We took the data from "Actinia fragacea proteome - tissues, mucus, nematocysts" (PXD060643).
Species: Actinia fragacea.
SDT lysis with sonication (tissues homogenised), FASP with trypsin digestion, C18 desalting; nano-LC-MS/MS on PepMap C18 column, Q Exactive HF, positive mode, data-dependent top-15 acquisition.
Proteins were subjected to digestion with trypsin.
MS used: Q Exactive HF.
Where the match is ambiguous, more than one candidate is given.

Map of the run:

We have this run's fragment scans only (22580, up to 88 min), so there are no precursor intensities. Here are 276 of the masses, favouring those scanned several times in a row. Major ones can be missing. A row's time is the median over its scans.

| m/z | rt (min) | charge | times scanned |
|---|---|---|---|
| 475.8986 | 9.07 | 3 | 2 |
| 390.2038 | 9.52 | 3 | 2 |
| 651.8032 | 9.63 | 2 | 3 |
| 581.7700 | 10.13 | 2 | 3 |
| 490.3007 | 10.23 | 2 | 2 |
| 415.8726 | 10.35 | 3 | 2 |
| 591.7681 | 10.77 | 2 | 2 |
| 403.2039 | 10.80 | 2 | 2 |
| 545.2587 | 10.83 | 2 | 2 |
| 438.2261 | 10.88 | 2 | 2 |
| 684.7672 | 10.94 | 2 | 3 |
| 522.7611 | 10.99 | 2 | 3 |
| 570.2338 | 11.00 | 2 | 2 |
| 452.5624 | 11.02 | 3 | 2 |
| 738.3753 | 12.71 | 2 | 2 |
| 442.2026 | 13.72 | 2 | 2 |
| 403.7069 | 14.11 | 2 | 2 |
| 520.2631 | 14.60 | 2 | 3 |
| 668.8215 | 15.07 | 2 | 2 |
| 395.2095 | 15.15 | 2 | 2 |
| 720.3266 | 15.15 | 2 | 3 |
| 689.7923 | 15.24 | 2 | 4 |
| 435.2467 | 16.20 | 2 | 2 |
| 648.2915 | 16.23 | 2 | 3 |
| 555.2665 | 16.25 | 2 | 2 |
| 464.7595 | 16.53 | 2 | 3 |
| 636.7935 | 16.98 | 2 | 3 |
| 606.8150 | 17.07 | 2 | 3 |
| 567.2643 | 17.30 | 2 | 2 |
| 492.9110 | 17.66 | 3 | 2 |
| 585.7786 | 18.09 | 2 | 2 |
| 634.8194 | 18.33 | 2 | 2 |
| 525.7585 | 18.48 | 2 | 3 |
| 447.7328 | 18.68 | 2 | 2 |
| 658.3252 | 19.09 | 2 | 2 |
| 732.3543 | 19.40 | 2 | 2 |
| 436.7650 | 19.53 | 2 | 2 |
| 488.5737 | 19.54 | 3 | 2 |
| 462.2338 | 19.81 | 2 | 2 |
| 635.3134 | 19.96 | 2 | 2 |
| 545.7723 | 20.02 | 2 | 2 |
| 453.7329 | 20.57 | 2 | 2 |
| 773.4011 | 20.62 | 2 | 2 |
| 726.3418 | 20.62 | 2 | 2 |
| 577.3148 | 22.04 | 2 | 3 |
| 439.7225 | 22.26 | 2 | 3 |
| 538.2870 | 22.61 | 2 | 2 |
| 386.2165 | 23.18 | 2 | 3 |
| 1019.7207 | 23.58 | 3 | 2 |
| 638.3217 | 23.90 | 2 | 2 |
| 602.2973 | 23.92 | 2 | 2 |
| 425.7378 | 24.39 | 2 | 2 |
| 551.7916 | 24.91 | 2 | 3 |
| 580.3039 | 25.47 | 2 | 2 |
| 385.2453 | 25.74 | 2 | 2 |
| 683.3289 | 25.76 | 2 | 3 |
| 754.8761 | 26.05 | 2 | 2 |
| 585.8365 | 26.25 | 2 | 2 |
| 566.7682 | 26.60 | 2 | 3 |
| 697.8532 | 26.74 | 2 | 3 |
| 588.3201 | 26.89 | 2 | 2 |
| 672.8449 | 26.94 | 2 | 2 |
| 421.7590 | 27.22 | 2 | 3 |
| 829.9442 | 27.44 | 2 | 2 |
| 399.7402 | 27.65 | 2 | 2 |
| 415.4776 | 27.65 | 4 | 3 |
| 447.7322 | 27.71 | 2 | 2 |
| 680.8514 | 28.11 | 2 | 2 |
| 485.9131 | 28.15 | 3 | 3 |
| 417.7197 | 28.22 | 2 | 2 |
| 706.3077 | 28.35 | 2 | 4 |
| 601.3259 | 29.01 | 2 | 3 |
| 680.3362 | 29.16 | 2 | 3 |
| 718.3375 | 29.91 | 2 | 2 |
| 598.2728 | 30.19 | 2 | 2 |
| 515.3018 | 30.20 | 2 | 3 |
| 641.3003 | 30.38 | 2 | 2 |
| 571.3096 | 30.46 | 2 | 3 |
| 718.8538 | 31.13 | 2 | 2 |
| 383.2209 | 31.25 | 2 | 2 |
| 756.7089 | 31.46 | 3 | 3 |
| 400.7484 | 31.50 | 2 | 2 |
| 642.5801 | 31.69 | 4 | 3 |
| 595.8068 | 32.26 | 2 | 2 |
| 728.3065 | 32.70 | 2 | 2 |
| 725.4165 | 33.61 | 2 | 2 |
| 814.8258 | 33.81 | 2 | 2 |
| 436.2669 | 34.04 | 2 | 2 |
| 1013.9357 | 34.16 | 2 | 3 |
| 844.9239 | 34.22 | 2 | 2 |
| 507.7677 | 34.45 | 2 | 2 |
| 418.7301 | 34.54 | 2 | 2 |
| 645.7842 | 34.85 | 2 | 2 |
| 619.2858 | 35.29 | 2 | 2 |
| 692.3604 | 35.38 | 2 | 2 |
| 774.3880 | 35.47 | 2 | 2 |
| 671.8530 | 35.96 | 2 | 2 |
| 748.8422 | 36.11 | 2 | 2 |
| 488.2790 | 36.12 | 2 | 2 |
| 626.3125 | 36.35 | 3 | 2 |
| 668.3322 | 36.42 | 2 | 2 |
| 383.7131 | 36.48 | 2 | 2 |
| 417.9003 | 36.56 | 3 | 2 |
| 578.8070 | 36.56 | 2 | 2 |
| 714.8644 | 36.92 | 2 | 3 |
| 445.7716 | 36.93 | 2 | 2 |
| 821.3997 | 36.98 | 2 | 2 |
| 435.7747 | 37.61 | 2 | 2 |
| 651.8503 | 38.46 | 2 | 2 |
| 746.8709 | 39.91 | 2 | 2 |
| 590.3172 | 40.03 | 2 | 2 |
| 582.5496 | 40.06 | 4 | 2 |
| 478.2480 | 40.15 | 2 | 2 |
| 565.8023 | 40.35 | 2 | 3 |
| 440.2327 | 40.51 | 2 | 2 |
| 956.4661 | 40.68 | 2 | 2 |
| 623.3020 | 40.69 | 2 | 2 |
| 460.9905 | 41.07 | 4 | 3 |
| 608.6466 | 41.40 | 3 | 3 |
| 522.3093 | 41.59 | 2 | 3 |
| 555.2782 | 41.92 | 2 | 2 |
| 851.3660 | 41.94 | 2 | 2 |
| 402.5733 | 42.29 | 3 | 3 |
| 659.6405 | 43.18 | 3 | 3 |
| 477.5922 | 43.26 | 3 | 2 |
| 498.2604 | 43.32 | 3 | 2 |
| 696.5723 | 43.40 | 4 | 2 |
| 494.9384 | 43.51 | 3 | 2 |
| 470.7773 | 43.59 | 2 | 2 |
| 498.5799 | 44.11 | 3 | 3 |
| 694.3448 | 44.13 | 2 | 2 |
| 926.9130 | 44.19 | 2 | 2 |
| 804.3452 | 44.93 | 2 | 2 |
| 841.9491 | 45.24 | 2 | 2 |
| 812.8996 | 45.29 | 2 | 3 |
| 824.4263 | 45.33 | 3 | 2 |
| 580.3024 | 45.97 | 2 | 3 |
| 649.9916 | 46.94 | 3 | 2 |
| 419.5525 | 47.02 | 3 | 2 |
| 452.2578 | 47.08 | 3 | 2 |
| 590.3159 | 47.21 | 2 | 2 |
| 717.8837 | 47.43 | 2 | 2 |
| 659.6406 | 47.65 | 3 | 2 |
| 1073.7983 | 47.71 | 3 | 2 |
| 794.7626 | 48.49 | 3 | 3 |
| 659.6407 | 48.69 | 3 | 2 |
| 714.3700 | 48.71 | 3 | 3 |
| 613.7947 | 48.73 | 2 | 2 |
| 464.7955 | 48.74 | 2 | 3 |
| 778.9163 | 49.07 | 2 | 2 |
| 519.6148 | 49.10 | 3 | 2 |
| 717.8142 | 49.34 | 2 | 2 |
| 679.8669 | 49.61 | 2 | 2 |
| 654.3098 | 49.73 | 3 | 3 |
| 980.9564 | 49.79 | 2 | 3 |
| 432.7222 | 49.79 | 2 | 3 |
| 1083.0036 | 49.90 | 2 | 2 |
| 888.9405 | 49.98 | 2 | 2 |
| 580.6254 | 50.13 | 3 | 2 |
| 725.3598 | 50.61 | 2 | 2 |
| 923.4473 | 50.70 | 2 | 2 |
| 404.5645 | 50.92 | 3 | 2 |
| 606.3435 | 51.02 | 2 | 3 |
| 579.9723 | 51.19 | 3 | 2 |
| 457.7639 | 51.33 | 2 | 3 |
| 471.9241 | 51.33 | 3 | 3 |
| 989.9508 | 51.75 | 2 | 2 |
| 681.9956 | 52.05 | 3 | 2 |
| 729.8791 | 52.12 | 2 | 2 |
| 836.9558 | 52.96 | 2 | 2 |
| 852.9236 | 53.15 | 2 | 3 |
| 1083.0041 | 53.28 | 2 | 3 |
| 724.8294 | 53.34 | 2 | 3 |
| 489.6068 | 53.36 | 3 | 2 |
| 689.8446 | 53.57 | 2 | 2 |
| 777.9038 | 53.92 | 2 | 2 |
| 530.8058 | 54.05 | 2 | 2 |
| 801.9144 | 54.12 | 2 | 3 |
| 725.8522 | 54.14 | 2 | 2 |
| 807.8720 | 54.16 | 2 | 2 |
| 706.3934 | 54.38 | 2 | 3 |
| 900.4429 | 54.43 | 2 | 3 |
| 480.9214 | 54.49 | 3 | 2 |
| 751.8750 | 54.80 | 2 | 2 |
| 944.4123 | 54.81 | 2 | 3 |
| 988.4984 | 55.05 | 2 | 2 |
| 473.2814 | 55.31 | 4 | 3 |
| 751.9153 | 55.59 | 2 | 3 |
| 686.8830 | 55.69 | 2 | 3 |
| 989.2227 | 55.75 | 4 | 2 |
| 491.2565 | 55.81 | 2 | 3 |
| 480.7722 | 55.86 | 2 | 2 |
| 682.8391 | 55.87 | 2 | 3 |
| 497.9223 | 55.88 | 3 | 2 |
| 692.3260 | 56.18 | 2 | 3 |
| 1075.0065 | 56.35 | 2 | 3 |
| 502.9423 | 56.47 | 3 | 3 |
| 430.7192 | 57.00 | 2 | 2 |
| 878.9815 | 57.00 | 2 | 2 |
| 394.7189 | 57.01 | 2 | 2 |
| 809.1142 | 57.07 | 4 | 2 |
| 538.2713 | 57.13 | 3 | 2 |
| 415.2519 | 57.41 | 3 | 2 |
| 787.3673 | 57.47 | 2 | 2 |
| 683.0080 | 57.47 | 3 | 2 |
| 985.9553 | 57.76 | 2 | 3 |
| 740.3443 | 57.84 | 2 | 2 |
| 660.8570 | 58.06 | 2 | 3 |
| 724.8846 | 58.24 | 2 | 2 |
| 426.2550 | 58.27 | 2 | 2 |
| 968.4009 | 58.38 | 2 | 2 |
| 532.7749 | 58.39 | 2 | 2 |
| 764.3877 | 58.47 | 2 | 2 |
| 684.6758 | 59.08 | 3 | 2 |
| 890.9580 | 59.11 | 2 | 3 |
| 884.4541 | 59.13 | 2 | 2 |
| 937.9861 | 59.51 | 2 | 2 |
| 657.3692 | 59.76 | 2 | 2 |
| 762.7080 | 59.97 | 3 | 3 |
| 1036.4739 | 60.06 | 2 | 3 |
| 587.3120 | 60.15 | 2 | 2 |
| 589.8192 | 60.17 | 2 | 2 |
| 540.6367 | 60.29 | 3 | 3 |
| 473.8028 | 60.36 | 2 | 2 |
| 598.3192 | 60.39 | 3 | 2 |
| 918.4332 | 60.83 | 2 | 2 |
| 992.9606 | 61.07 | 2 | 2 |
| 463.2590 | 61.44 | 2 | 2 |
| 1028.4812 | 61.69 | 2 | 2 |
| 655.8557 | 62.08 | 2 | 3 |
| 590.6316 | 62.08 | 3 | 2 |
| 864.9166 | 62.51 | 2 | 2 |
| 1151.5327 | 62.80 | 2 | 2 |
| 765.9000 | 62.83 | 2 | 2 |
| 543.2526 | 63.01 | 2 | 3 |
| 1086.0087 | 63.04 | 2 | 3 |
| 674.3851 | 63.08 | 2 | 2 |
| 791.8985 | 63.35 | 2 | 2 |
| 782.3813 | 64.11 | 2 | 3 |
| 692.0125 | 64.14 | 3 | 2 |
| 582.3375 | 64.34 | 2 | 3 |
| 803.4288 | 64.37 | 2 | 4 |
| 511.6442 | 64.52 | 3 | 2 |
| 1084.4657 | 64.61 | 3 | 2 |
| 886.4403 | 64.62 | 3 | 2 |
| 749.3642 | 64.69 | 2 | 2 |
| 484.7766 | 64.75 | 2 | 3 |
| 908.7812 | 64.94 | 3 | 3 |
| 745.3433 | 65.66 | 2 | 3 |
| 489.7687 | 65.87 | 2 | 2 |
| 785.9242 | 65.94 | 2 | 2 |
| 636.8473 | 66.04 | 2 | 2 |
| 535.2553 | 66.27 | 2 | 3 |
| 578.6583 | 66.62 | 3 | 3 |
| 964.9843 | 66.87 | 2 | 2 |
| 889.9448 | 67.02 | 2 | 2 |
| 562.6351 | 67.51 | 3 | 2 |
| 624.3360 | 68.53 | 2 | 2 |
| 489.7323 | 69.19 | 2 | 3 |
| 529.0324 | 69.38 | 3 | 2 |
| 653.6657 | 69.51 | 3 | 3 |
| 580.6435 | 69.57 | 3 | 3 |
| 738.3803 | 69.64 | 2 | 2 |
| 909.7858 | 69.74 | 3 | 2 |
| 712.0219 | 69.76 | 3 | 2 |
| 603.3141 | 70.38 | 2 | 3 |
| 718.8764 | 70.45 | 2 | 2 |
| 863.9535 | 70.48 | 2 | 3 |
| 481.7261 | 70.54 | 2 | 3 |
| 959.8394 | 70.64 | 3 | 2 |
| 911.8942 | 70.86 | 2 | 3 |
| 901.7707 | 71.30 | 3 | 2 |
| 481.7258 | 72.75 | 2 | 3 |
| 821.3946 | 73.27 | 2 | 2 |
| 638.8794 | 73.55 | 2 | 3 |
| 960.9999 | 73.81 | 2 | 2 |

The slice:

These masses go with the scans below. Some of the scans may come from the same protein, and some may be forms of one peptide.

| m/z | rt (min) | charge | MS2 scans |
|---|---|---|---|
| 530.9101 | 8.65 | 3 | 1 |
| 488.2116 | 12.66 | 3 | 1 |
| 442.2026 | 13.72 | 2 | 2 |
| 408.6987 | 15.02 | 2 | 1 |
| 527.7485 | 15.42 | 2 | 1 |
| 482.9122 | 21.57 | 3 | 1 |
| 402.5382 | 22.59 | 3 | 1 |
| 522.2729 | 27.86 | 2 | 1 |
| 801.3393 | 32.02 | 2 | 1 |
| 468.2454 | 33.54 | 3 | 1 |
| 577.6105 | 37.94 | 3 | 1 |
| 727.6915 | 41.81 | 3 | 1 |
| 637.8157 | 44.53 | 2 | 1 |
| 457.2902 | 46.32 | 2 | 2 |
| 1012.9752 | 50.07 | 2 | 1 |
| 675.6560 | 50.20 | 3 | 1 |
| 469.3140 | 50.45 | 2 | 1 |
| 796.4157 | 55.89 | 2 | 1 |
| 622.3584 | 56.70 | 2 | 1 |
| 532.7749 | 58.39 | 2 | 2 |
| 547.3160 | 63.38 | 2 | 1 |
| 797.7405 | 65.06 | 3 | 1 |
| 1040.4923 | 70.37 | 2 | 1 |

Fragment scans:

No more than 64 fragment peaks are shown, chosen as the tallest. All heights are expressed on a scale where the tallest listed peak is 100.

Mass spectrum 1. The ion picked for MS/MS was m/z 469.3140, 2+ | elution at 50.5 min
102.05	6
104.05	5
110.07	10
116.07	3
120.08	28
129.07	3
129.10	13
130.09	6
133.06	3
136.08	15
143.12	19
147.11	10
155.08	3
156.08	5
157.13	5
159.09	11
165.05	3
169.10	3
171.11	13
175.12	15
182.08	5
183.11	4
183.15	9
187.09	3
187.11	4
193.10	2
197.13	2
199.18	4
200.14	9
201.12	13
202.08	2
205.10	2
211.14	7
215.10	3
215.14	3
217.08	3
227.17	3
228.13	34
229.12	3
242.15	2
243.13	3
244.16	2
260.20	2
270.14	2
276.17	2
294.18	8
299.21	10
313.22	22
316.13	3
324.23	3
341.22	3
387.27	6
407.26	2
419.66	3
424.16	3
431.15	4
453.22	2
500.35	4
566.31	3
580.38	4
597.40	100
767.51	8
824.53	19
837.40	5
Peptide: LGGIPIIVR (99%)
Interpreted peaks: a2 = 143.12, b2 = 171.11, y1 = 175.12, int(IP-CO) = 183.15, int(II-CO) = 199.18, a3 = 200.14, int(IP) = 211.14, int(II) = 227.17, b3 = 228.13, y5 2+ = 299.21, a4 = 313.22, int(IPI) = 324.23, b4 = 341.22, y3 = 387.27, y4 = 500.35, y5-NH3 = 580.38, y5 = 597.40, y7 = 767.51, y8 = 824.53

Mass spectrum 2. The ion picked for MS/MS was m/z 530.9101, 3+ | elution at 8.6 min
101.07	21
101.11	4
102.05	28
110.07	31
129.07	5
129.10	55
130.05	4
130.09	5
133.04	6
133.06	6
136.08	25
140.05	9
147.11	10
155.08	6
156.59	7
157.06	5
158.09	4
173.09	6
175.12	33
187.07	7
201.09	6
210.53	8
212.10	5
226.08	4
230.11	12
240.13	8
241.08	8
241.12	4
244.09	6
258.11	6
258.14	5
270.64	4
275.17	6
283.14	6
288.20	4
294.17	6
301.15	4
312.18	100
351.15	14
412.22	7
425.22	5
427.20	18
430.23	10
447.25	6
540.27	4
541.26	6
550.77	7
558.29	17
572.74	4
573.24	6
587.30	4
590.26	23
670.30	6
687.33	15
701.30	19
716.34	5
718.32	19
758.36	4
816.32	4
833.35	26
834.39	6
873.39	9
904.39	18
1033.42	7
Peptide: KEATQEADQYDHR (99%)
Interpreted peaks: immonium Q = 101.07, a1 = 101.11, immonium E = 102.05, immonium H = 110.07, immonium Y = 136.08, int(AT-H2O) = 155.08, y2 2+ = 156.59, y1-NH3 = 158.09, int(AT) = 173.09, y1 = 175.12, int(AD) = 187.07, int(EA) = 201.09, int(TQ-H2O) = 212.10, int(TQ) = 230.11, b2-H2O = 240.13, b2-NH3 = 241.12, int(DQ) = 244.09, int(QE) = 258.11, b2 = 258.14, b5-H2O 2+ = 270.64, int(ATQ-H2O) = 283.14, y2-H2O = 294.17, int(ATQ) = 301.15, y2 = 312.18, y5-NH3 2+ = 351.15, b4-H2O = 412.22, y3 = 427.20, b4 = 430.23, b5-H2O = 540.27, b5-NH3 = 541.26, b5 = 558.29, y9-NH3 2+ = 572.74, y4-NH3 = 573.24, y4 = 590.26, b6-NH3 = 670.30, b6 = 687.33, y5-NH3 = 701.30, y5 = 718.32, b7 = 758.36, y6-NH3 = 816.32, y6 = 833.35, b8 = 873.39, y7 = 904.39, y8 = 1033.42

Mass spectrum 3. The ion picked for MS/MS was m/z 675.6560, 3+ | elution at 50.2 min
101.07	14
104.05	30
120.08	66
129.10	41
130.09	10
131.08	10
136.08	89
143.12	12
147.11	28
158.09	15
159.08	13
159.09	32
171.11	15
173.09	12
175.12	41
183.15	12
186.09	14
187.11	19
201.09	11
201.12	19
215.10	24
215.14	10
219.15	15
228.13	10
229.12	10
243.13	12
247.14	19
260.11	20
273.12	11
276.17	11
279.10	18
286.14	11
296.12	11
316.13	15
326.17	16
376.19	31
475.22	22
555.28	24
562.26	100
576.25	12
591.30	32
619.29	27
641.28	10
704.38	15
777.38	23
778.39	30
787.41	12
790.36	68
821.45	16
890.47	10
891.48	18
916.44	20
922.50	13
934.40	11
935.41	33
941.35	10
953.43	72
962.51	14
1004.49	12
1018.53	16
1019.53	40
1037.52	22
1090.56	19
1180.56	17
Peptide: GTGGVDTASVGGIYDISNADR (90%)
Interpreted peaks: a2 = 131.08, immonium Y = 136.08, y1-NH3 = 158.09, b2 = 159.08, y1 = 175.12, int(GGI) = 228.13, b4 = 273.12, y4 = 475.22, y5 = 562.26, b8-H2O = 641.28, y7 = 790.36, y8 = 953.43, y11 = 1180.56

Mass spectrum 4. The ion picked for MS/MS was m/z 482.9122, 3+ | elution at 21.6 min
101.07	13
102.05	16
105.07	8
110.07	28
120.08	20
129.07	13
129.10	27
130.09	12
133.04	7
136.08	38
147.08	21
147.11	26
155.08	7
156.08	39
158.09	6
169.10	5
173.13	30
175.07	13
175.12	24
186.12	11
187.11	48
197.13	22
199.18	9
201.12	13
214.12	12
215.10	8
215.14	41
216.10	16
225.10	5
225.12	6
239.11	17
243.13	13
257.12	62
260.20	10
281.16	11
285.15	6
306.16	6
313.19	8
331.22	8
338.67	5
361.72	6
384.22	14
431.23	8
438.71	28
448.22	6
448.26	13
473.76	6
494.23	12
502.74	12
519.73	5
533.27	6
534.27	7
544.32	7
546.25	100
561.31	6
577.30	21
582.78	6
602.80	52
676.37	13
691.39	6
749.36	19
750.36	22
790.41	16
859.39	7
Peptide: ELLSQAEDTERR (99%)
Interpreted peaks: immonium Q = 101.07, a1 = 102.05, y1-NH3 = 158.09, y1 = 175.12, a2 = 215.14, b2-H2O = 225.12, b2 = 243.13, y4 2+ = 281.16, y2 = 331.22, y5 2+ = 338.67, y7 2+ = 438.71, y8-NH3 2+ = 494.23, y8 2+ = 502.74, y9 2+ = 546.25, y4 = 561.31, y10 2+ = 602.80, y7-NH3 = 859.39

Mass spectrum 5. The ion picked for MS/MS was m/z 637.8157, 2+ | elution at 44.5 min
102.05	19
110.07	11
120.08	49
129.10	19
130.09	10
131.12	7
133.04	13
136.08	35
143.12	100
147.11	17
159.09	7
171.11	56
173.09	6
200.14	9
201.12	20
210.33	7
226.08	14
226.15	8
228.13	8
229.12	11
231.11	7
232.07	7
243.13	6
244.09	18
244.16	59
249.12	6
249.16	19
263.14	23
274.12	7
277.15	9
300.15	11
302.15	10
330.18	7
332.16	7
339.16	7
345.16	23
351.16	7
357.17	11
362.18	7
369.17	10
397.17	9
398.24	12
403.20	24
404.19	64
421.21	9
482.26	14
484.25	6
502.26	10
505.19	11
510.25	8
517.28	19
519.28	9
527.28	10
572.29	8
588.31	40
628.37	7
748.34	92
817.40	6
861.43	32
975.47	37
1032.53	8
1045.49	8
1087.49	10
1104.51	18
Peptide: GLENLC[Carbamidomethyl]ALC[Carbamidomethyl]PK (99%)
Interpreted peaks: immonium E = 102.05, y1-H2O = 129.10, y1-NH3 = 130.09, immonium C(cam) = 133.04, a2 = 143.12, y1 = 147.11, b2 = 171.11, int(NL-CO) = 200.14, int(EN-H2O) = 226.08, y2-H2O = 226.15, int(NL) = 228.13, int(C[Carbamidomethyl]A) = 232.07, int(LE) = 243.13, int(EN) = 244.09, y2 = 244.16, int(LC[Carbamidomethyl]) = 274.12, b3 = 300.15, int(LEN-H2O) = 339.16, int(LC[Carbamidomethyl]A) = 345.16, int(LEN) = 357.17, b4-NH3 = 397.17, y3 = 404.19, int(C[Carbamidomethyl]ALC[Carbamidomethyl]) = 505.19, b5-NH3 = 510.25, y4 = 517.28, b5 = 527.28, y5 = 588.31, y6 = 748.34, y7 = 861.43, y8 = 975.47, y9-NH3 = 1087.49, y9 = 1104.51

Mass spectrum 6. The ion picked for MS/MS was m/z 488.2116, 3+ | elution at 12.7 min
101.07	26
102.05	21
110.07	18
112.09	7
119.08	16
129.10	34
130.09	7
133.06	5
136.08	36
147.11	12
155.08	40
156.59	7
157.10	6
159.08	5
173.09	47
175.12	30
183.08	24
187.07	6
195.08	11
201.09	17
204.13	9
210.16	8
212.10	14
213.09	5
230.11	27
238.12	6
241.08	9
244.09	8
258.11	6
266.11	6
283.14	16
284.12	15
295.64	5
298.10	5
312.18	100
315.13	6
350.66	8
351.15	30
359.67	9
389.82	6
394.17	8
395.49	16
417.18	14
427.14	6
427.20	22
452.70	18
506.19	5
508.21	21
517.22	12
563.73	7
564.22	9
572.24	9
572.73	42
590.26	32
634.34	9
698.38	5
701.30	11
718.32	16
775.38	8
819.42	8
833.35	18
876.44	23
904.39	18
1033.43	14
Compared with scan 2, this peptide measures about 128.10 Da lighter. Recurring here: that scan's y2, y2 2+, y3, y4, y5, y6, y7 and y8.
Peptide: EATQEADQYDHR (99%)
Interpreted peaks: immonium Q = 101.07, a1 = 102.05, immonium H = 110.07, immonium R-NH3 = 112.09, immonium Y = 136.08, y2 2+ = 156.59, int(AD-CO) = 159.08, a2 = 173.09, y1 = 175.12, b2-H2O = 183.08, int(AD) = 187.07, b2 = 201.09, int(TQ-H2O) = 212.10, int(TQ) = 230.11, int(DQ) = 244.09, int(QE) = 258.11, b3-H2O = 284.12, y4 2+ = 295.64, y2 = 312.18, int(ADQ) = 315.13, y5-H2O 2+ = 350.66, y5-NH3 2+ = 351.15, y5 2+ = 359.67, y6 2+ = 417.18, y3 = 427.20, y7 2+ = 452.70, y8-H2O 2+ = 508.21, y8 2+ = 517.22, y9-H2O 2+ = 572.24, y9-NH3 2+ = 572.73, y4 = 590.26, y5-NH3 = 701.30, y5 = 718.32, y6 = 833.35, y7 = 904.39, y8 = 1033.43

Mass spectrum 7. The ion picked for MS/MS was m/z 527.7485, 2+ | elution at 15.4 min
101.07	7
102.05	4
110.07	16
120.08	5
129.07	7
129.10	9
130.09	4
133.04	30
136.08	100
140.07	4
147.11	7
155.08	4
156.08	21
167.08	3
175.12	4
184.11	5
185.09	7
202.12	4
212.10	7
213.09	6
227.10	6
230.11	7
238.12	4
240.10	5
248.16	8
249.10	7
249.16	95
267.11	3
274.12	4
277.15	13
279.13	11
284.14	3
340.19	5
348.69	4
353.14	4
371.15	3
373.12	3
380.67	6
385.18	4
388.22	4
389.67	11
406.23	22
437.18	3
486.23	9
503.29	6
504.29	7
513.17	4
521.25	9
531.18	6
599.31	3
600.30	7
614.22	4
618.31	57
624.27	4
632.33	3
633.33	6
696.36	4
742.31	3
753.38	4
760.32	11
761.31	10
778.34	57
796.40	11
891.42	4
Peptide: YIC[Carbamidomethyl]PDGTTK (99%)
Interpreted peaks: y1-H2O = 129.10, y1-NH3 = 130.09, immonium C(cam) = 133.04, immonium Y = 136.08, y1 = 147.11, int(PD-CO) = 185.09, int(PD) = 213.09, y2 = 248.16, a2 = 249.16, int(IC[Carbamidomethyl]) = 274.12, b2 = 277.15, int(PDGT) = 371.15, int(C[Carbamidomethyl]PD) = 373.12, y7-H2O 2+ = 380.67, y4-H2O = 388.22, y7 2+ = 389.67, y4 = 406.23, b3 = 437.18, y5 = 521.25, y6-H2O = 600.30, y6 = 618.31, y7-H2O = 760.32, y7-NH3 = 761.31, y7 = 778.34, y8 = 891.42

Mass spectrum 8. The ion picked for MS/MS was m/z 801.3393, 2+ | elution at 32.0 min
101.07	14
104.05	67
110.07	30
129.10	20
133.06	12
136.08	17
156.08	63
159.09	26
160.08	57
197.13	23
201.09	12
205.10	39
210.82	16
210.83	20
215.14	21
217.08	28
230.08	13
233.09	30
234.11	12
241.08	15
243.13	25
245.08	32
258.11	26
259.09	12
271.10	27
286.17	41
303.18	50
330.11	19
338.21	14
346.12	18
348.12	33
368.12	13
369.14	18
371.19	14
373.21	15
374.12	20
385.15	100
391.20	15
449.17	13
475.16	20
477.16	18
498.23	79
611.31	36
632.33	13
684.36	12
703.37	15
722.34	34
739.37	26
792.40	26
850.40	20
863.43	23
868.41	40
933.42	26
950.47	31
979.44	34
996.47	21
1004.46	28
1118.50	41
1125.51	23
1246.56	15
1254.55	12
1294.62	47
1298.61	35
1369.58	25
Peptide: MTDEEQEQLINDH (99%)
Interpreted peaks: immonium Q = 101.07, immonium M = 104.05, immonium H = 110.07, y1 = 156.08, a2 = 205.10, int(TD) = 217.08, int(ND) = 230.08, b2 = 233.09, int(EE-H2O) = 241.08, int(DE) = 245.08, int(EQ) = 258.11, int(EE) = 259.09, y2 = 271.10, b3-H2O = 330.11, int(TDE) = 346.12, b3 = 348.12, y3-NH3 = 368.12, int(EQL) = 371.19, int(DEE) = 374.12, y3 = 385.15, a4 = 449.17, int(TDEE) = 475.16, b4 = 477.16, y4 = 498.23, y5 = 611.31, y6-NH3 = 722.34, y6 = 739.37, y7-H2O = 850.40, y7 = 868.41, y8-NH3 = 979.44, y8 = 996.47, y9 = 1125.51, y10 = 1254.55, y11 = 1369.58

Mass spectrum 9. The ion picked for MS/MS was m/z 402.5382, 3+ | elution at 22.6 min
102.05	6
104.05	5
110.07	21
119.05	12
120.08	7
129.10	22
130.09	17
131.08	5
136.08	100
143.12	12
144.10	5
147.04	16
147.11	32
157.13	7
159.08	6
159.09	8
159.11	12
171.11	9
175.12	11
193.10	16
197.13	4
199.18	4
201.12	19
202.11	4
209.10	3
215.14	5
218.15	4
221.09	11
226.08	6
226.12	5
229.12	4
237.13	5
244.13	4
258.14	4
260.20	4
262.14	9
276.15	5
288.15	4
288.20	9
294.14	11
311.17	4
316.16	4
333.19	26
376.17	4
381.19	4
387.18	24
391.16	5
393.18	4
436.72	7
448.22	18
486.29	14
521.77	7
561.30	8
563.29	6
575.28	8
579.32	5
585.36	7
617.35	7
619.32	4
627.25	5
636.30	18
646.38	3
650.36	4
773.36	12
Peptide: YGIVHGSVMDK (99%)
Interpreted peaks: immonium M = 104.05, immonium H = 110.07, y1-H2O = 129.10, y1-NH3 = 130.09, immonium Y = 136.08, int(GI-CO) = 143.12, y1 = 147.11, int(GI) = 171.11, a2 = 193.10, b2 = 221.09, int(VH) = 237.13, y2-H2O = 244.13, y2 = 262.14, b3-H2O = 316.16, int(VHGS) = 381.19, y7 2+ = 387.18, y3 = 393.18, y8 2+ = 436.72, y10 2+ = 521.77, y6 = 636.30, y7 = 773.36

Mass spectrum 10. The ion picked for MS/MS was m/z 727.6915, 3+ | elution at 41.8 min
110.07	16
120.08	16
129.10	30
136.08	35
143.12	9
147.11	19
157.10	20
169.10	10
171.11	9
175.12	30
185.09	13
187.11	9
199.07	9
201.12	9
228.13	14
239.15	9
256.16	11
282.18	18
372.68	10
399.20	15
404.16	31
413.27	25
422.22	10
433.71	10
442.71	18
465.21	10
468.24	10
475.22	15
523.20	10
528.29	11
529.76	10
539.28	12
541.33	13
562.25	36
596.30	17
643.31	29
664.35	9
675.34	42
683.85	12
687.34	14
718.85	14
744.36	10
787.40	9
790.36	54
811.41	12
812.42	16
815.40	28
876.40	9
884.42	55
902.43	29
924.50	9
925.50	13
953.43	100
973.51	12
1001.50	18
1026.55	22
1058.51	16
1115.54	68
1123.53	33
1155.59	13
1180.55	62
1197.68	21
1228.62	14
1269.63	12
Relative to scan 3, this peptide measures about 156.11 Da heavier. Recurring here: that scan's y1, y4, y5, y7, y8 and y11.
Peptide: RGTGGVDTASVGGIYDISNADR (99%)
Interpreted peaks: int(GV-CO) = 129.10, immonium Y = 136.08, int(GI-CO) = 143.12, int(GV) = 157.10, int(SV-H2O) = 169.10, int(GI) = 171.11, y1 = 175.12, int(SV) = 187.11, int(IS) = 201.12, int(GGI) = 228.13, b8 2+ = 372.68, b9-H2O 2+ = 399.20, b10-H2O 2+ = 442.71, y4 = 475.22, b6 = 528.29, b12 2+ = 529.76, y5 = 562.25, b7 = 643.31, y6 = 675.34, b15-H2O 2+ = 687.34, b8 = 744.36, a9 = 787.40, y7 = 790.36, b9 = 815.40, b10-H2O = 884.42, b10 = 902.43, y8 = 953.43, a11 = 973.51, b11 = 1001.50, b12 = 1058.51, b13 = 1115.54, y10 = 1123.53, y11 = 1180.55, b14 = 1228.62

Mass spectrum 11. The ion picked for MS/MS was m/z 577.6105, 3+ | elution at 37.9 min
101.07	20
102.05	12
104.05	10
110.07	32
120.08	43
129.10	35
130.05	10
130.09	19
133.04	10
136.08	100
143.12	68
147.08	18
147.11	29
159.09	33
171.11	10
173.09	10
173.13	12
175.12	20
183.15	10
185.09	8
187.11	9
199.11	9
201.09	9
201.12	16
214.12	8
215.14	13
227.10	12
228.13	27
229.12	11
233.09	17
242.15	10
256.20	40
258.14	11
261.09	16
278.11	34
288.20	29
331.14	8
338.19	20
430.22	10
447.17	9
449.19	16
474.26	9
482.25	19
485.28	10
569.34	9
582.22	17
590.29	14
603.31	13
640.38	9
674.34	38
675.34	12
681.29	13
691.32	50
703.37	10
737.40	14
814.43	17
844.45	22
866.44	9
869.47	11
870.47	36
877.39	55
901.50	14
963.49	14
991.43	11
Peptide: GHDNTGVSPEWYLQK (90%)
Interpreted peaks: immonium Q = 101.07, immonium E = 102.05, immonium H = 110.07, y1-H2O = 129.10, y1-NH3 = 130.09, immonium Y = 136.08, y1 = 147.11, immonium W = 159.09, y2-NH3 = 258.14, y7 2+ = 482.25, b6 = 582.22, b7 = 681.29, y5 = 737.40, y6 = 866.44, y7 = 963.49

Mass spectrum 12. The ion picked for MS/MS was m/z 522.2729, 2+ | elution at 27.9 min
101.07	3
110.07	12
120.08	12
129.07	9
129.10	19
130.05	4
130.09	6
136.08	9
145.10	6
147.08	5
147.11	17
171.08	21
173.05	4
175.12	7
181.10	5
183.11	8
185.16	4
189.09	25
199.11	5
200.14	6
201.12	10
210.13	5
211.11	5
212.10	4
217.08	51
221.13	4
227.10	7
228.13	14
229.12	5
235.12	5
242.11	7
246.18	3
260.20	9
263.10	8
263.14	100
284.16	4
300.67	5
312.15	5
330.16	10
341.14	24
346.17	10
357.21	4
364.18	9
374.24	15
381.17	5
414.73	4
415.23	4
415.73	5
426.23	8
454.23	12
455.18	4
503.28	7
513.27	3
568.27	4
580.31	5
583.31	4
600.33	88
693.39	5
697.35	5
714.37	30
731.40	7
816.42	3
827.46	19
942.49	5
Peptide: no reliable match

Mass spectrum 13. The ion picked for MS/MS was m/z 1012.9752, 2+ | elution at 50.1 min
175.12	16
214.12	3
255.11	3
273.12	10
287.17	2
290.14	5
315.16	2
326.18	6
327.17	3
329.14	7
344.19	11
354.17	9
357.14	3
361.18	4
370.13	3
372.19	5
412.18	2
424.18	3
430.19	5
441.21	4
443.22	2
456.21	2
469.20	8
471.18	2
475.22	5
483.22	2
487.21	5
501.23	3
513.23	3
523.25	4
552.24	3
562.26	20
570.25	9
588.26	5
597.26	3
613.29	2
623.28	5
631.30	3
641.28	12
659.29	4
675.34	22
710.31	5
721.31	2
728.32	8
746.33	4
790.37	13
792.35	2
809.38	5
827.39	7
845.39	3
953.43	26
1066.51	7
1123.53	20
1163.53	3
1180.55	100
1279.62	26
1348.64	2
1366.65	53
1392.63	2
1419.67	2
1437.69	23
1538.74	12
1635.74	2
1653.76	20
Same neutral mass as scan 3, in a different charge state and at about the same time. The peaks in common include that scan's b4, y1, y4, y5, y7, y8 and y11.
Peptide: GTGGVDTASVGGIYDISNADR (99%)
Interpreted peaks: y1 = 175.12, int(GGV) = 214.12, b4-H2O = 255.11, b4 = 273.12, y2 = 290.14, int(ISN) = 315.16, int(GGVD) = 329.14, a5 = 344.19, b5-H2O = 354.17, y3 = 361.18, b5 = 372.19, int(DISN) = 430.19, b6-H2O = 469.20, y4 = 475.22, b6 = 487.21, y5 = 562.26, b7-H2O = 570.25, b7 = 588.26, a8 = 631.30, b8-H2O = 641.28, b8 = 659.29, y6 = 675.34, b9-H2O = 728.32, b9 = 746.33, y7 = 790.37, y16 2+ = 827.39, b10 = 845.39, y8 = 953.43, y9 = 1066.51, y10 = 1123.53, y11-NH3 = 1163.53, y11 = 1180.55, y12 = 1279.62, y13-H2O = 1348.64, y13 = 1366.65, y14-H2O = 1419.67, y14 = 1437.69, y15 = 1538.74, y16-H2O = 1635.74, y16 = 1653.76

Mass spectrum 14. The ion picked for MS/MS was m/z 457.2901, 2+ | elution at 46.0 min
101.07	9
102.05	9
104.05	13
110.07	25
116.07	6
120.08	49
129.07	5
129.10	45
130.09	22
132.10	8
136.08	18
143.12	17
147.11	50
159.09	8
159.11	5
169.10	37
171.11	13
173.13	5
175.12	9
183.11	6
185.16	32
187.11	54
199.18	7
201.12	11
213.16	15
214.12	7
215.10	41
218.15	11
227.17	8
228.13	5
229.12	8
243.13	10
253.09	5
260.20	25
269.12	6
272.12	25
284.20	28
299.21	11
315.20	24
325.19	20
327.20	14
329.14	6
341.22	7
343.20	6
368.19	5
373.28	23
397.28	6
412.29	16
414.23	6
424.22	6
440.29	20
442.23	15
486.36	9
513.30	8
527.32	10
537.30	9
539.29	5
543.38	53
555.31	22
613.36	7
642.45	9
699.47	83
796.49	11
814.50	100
Peptide: VDGVGLLIK (99%)
Interpreted peaks: y1-H2O = 129.10, y1-NH3 = 130.09, int(GL-CO) = 143.12, y1 = 147.11, int(GL) = 171.11, a2 = 187.11, int(LL-CO) = 199.18, int(GVG) = 214.12, b2 = 215.10, int(LL) = 227.17, y2 = 260.20, b3 = 272.12, int(GLL) = 284.20, int(GVGL) = 327.20, int(DGVG) = 329.14, y3 = 373.28, int(GLLI) = 397.28, y4 = 486.36, y5 = 543.38, y6 = 642.45, y7 = 699.47, y8-H2O = 796.49, y8 = 814.50

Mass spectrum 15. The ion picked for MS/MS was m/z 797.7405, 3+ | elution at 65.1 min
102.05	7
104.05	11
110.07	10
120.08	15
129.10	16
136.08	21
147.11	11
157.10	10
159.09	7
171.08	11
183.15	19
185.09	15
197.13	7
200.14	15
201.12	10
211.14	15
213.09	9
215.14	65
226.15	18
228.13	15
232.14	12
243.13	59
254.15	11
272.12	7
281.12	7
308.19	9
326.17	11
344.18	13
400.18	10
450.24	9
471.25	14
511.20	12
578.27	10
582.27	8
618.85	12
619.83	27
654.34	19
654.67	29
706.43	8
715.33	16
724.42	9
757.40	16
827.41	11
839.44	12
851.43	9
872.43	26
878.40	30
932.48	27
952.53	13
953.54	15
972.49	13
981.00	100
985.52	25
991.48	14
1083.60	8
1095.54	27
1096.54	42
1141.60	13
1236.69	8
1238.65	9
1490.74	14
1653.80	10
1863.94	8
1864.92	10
Peptide: LETSPPLYGSLELIYHNSTEK (99%)
Interpreted peaks: immonium E = 102.05, immonium H = 110.07, y1-H2O = 129.10, immonium Y = 136.08, y1 = 147.11, int(SP-CO) = 157.10, int(PL-CO) = 183.15, int(SP) = 185.09, int(SL) = 201.12, int(PL) = 211.14, a2 = 215.14, b2 = 243.13, y5-NH3 2+ = 281.12, int(PPL) = 308.19, b3-H2O = 326.17, b3 = 344.18, y5 = 578.27, y6 = 715.33, y14 2+ = 827.41, y7 = 878.40, y16 2+ = 932.48, y17-NH3 2+ = 972.49, y17 2+ = 981.00, y8 = 991.48, y13 = 1490.74, y14 = 1653.80, y16 = 1863.94

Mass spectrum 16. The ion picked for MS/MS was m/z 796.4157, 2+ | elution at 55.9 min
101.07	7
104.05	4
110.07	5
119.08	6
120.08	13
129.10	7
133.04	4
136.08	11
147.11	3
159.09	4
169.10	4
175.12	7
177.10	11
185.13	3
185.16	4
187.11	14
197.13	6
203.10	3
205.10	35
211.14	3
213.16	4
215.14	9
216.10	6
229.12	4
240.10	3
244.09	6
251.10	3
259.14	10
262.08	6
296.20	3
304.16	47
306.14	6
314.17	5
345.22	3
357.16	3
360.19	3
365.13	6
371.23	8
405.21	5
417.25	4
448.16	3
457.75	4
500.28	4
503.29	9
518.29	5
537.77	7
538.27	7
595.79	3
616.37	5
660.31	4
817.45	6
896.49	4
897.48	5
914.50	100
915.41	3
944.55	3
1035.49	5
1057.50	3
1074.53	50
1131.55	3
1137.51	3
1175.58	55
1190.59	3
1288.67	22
Peptide: GFVLTC[Carbamidomethyl]PSNLGTGLR (99%)
Interpreted peaks: immonium F = 120.08, immonium C(cam) = 133.04, y1 = 175.12, a2 = 177.10, int(VL-CO) = 185.16, int(LT-H2O) = 197.13, b2 = 205.10, int(VL) = 213.16, int(LT) = 215.14, int(GTG) = 216.10, int(TC[Carbamidomethyl]) = 262.08, b3 = 304.16, y3 = 345.22, b4 = 417.25, y9 2+ = 457.75, b5-H2O = 500.28, y5 = 503.29, b5 = 518.29, y10 2+ = 537.77, y10 2+ 13C = 538.27, y6 = 616.37, b6-H2O = 660.31, y8 = 817.45, y9-H2O = 896.49, y9-NH3 = 897.48, y9 = 914.50, y10-NH3 = 1057.50, y10 = 1074.53, y11 = 1175.58, y12 = 1288.67

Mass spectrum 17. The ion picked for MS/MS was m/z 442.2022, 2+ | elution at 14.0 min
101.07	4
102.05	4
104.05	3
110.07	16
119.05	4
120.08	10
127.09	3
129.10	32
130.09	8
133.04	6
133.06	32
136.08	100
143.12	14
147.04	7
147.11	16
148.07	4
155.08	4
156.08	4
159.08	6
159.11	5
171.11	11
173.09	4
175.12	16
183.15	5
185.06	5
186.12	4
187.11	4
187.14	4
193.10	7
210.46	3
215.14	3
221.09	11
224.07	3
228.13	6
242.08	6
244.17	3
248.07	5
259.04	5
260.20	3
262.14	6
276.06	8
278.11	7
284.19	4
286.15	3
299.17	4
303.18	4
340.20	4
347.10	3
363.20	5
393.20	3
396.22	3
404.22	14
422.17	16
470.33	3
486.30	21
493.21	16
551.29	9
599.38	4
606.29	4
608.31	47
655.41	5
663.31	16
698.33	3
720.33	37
Peptide: YGGLAC[Carbamidomethyl]DK (99%)
Interpreted peaks: y1-H2O = 129.10, y1-NH3 = 130.09, immonium C(cam) = 133.04, immonium Y = 136.08, y1 = 147.11, a2 = 193.10, b2 = 221.09, int(GGL) = 228.13, y2 = 262.14, b3 = 278.11, int(GGLA) = 299.17, int(AC[Carbamidomethyl]D) = 347.10, y3 = 422.17, y4 = 493.21, y5 = 606.29, y6 = 663.31, y7 = 720.33

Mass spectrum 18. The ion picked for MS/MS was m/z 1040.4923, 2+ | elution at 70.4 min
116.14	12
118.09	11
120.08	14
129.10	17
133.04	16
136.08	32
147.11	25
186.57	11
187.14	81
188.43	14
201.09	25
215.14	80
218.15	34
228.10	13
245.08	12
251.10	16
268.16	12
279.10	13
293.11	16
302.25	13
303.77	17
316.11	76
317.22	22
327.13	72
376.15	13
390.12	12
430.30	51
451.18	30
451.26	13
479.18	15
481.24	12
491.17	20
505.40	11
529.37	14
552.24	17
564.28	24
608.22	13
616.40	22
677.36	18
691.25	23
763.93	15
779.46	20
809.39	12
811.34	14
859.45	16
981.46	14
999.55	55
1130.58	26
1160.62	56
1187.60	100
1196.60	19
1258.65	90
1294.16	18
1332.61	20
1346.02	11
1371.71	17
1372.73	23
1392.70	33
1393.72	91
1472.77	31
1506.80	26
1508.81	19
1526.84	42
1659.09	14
Peptide: AEDYETLAGMGYYSVIVAK (90%)
Interpreted peaks: y1-H2O = 129.10, immonium Y = 136.08, y1 = 147.11, int(TL-CO) = 187.14, b2 = 201.09, int(TL) = 215.14, y2 = 218.15, int(ED) = 245.08, int(YS) = 251.10, int(DY) = 279.10, int(YE) = 293.11, b3 = 316.11, y3 = 317.22, y4 = 430.30, a4 = 451.18, b4 = 479.18, y5 = 529.37, b5 = 608.22, y6 = 616.40, y13-H2O 2+ = 677.36, b6-H2O = 691.25, y7 = 779.46, y9 = 999.55, y10 = 1130.58, y11 = 1187.60, y12 = 1258.65, y13 = 1371.71, y14 = 1472.77

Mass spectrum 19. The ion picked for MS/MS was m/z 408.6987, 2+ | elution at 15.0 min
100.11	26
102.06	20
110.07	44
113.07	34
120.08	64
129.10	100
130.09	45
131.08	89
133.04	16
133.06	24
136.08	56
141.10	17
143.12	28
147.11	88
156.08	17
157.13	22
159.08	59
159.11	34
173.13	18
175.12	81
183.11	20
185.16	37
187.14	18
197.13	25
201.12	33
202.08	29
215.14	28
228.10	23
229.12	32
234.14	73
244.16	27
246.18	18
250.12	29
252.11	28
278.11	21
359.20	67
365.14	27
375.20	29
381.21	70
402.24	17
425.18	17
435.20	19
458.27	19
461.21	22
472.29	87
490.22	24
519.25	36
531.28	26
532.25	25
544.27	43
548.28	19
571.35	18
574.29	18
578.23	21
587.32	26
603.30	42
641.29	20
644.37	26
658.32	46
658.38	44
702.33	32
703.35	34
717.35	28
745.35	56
Peptide: ASNYFSK (99%)
Interpreted peaks: immonium F = 120.08, y1-H2O = 129.10, y1-NH3 = 130.09, a2 = 131.08, immonium Y = 136.08, y1 = 147.11, b2 = 159.08, y2 = 234.14, int(SNY) = 365.14, y3 = 381.21, int(NYF) = 425.18, y4 = 544.27, y5-NH3 = 641.29, y5 = 658.32, y6 = 745.35

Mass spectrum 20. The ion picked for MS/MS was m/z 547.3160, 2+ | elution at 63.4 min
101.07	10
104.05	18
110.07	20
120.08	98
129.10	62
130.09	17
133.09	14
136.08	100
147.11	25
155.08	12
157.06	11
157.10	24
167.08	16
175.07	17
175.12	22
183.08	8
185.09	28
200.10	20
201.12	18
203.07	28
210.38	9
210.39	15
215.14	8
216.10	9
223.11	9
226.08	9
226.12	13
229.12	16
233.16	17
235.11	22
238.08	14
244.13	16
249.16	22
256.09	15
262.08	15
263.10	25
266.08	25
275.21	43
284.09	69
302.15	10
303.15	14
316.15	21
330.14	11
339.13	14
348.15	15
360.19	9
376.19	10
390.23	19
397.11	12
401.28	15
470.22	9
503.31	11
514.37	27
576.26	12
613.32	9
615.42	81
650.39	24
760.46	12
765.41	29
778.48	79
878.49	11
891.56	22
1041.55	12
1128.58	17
Peptide: SDLYTILLR (99%)
Interpreted peaks: immonium Y = 136.08, a2 = 175.07, y1 = 175.12, b2 = 203.07, b3 = 316.15, y3 = 401.28, y4 = 514.37, y5 = 615.42, y6-H2O = 760.46, y6 = 778.48, y7 = 891.56

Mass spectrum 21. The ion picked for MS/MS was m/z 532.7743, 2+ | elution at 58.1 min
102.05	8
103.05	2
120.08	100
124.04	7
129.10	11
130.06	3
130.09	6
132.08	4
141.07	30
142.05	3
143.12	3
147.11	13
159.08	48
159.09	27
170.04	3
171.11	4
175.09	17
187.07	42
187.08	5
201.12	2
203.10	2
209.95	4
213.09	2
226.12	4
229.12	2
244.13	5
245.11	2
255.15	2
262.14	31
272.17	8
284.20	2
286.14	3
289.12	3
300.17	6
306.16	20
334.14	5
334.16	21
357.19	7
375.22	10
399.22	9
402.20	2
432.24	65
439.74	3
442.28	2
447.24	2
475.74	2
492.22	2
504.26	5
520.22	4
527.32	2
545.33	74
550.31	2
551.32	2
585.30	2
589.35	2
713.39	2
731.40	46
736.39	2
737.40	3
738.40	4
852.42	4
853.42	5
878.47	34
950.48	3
Peptide: GEFWLGLDK (99%)
Interpreted peaks: immonium E = 102.05, immonium F = 120.08, y1-H2O = 129.10, y1-NH3 = 130.09, int(LG-CO) = 143.12, y1 = 147.11, a2 = 159.08, immonium W = 159.09, int(LG) = 171.11, b2 = 187.07, int(LD-CO) = 201.12, int(LD) = 229.12, y2-H2O = 244.13, y2-NH3 = 245.11, y2 = 262.14, int(WL-CO) = 272.17, int(LGL) = 284.20, int(GLD) = 286.14, int(WL) = 300.17, int(FW-CO) = 306.16, b3 = 334.14, int(FW) = 334.16, int(WLG) = 357.19, y3 = 375.22, int(LGLD) = 399.22, y4 = 432.24, y7 2+ = 439.74, int(FWL) = 447.24, a4 = 492.22, y8 2+ = 504.26, b4 = 520.22, y5-H2O = 527.32, y5 = 545.33, y6-H2O = 713.39, y6 = 731.40, y7 = 878.47

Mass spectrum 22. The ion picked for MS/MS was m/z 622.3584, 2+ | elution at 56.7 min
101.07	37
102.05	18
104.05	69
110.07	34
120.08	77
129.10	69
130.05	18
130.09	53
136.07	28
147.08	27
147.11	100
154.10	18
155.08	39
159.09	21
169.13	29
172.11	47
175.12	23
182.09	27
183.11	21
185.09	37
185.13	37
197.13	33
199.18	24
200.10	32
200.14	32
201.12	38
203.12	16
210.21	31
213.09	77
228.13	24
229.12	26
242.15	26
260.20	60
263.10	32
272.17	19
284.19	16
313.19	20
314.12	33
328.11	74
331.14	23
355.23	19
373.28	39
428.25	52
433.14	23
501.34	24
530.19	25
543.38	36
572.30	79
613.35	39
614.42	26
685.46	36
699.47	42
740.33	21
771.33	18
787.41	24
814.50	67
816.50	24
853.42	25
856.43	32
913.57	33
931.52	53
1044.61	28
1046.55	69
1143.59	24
Compared with scan 14, this peptide measures about 330.14 Da heavier. Shared peaks include that scan's y1, y2, y3, y5, y7 and y8.
Peptide: QAMVDGVGLLIK (99%)
Interpreted peaks: a1 = 101.07, immonium M = 104.05, y1-H2O = 129.10, y1-NH3 = 130.09, y1 = 147.11, a2 = 172.11, b2-H2O = 182.09, b2 = 200.10, y2 = 260.20, int(GLL) = 284.19, b3-NH3 = 314.12, b3 = 331.14, y3 = 373.28, y5 = 543.38, parent-H2O 2+ = 613.35, y7 = 699.47, b8-H2O = 740.33, y8 = 814.50, b9-H2O = 853.42, y9 = 913.57, y10 = 1044.61

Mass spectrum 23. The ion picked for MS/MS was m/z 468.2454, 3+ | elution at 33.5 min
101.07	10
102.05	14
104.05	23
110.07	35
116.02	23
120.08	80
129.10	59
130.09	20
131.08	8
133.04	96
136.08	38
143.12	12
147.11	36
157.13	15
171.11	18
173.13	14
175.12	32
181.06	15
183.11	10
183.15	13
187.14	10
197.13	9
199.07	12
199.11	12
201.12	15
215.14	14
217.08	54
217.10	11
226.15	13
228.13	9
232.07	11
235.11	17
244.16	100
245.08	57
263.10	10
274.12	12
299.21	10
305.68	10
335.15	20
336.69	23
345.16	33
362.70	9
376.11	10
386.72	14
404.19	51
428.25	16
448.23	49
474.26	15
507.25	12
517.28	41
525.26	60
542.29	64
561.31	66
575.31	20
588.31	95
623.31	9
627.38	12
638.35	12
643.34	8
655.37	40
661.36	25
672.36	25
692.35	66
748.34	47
Against scan 5, the neutral mass is about 128.10 Da heavier. The peaks in common include that scan's y1, y2, y3, y4, y5 and y6. Shifted by that mass: that scan's b2 to 299.21 (b3 here), b3 to 428.25 (b4 here), b5 to 655.37 (b6 here).
Peptide: KGLENLC[Carbamidomethyl]ALC[Carbamidomethyl]PK (99%)
Interpreted peaks: immonium E = 102.05, y1-H2O = 129.10, y1-NH3 = 130.09, immonium C(cam) = 133.04, y1 = 147.11, y2-H2O = 226.15, y2 = 244.16, b3 = 299.21, int(LC[Carbamidomethyl]A) = 345.16, y3 = 404.19, b4 = 428.25, y4 = 517.28, b5-NH3 = 525.26, b5 = 542.29, y5 = 588.31, a6 = 627.38, b6-NH3 = 638.35, b6 = 655.37, y6 = 748.34

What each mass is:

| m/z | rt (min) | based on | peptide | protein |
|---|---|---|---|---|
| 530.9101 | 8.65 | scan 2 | KEATQEADQYDHR | Tropomyosin-2-like (A0A6P8I3W1) |
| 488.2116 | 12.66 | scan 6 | EATQEADQYDHR | Tropomyosin-2-like (A0A6P8I3W1) |
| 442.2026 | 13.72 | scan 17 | YGGLAC[Carbamidomethyl]DK | Uncharacterized protein LOC116298900 (A0A6P8I7V3) |
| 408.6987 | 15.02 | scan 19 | ASNYFSK | Melanotransferrin-like (A0A6P8IS45) |
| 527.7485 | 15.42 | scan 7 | YIC[Carbamidomethyl]PDGTTK | Melanotransferrin-like (A0A6P8IS45) |
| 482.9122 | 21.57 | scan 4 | ELLSQAEDTERR | Tropomyosin-2-like (A0A6P8I3W1) |
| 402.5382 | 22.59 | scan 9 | YGIVHGSVMDK | Coactosin-like protein (A0A6P8HQV9) |
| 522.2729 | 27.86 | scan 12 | unknown | - |
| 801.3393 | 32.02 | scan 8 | MTDEEQEQLINDH | creatine kinase (A0A6P8IWT5) |
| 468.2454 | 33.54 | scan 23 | KGLENLC[Carbamidomethyl]ALC[Carbamidomethyl]PK | Melanotransferrin-like (A0A6P8IS45) |
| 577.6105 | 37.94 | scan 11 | GHDNTGVSPEWYLQK | Lipoxygenase homology domain-containing protein 1-like (A0A6P8J4E4) |
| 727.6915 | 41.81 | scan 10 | RGTGGVDTASVGGIYDISNADR | creatine kinase (A0A6P8IWT5) |
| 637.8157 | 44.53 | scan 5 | GLENLC[Carbamidomethyl]ALC[Carbamidomethyl]PK | Melanotransferrin-like (A0A6P8IS45) |
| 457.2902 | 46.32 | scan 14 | VDGVGLLIK | creatine kinase (A0A6P8IWT5) |
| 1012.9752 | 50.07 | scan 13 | GTGGVDTASVGGIYDISNADR | creatine kinase (A0A6P8IWT5) |
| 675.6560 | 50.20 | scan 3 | GTGGVDTASVGGIYDISNADR | creatine kinase (A0A6P8IWT5) |
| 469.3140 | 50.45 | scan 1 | LGGIPIIVR | Lipoxygenase homology domain-containing protein 1-like (A0A6P8J4E4) |
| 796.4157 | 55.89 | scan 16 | GFVLTC[Carbamidomethyl]PSNLGTGLR | creatine kinase (A0A6P8IWT5) |
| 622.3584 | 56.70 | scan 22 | QAMVDGVGLLIK | creatine kinase (A0A6P8IWT5) |
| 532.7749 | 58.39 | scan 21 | GEFWLGLDK | Ryncolin-1-like (A0A6P8IGV4) |
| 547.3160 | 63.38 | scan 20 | SDLYTILLR | Lipoxygenase homology domain-containing protein 1-like (A0A6P8J4E4) |
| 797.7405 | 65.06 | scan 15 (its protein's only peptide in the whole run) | LETSPPLYGSLELIYHNSTEK | N-acetylgalactosamine kinase-like (A0A6P8HWA6) (rests on one peptide) |
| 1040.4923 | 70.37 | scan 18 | AEDYETLAGMGYYSVIVAK | Melanotransferrin-like (A0A6P8IS45) |

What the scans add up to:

- Scans 1, 11 and 20: 3 peptides of Lipoxygenase homology domain-containing protein 1-like (LOC116308302, A0A6P8J4E4, Actinia tenebrosa). These scans cover residues 1062-1070, 1244-1258 and 1874-1882 of its 2472 residues.
- Scans 2, 4 and 6: 3 peptides of Tropomyosin-2-like (LOC116295717, A0A6P8I3W1, Actinia tenebrosa). These scans cover residues 115-127 and 200-211 of its 252 residues.
- Scans 3, 8, 10, 13, 14, 16 and 22: 6 peptides of creatine kinase (LOC116305716, A0A6P8IWT5, Actinia tenebrosa). These scans cover residues 176-188, 275-289, 318-339 and 349-360 of its 377 residues.
- Scans 5, 7, 18, 19 and 23: 5 peptides of Melanotransferrin-like (LOC116303713, A0A6P8IS45, Actinia tenebrosa). These scans cover residues 101-119, 170-176, 186-197 and 254-262 of its 395 residues.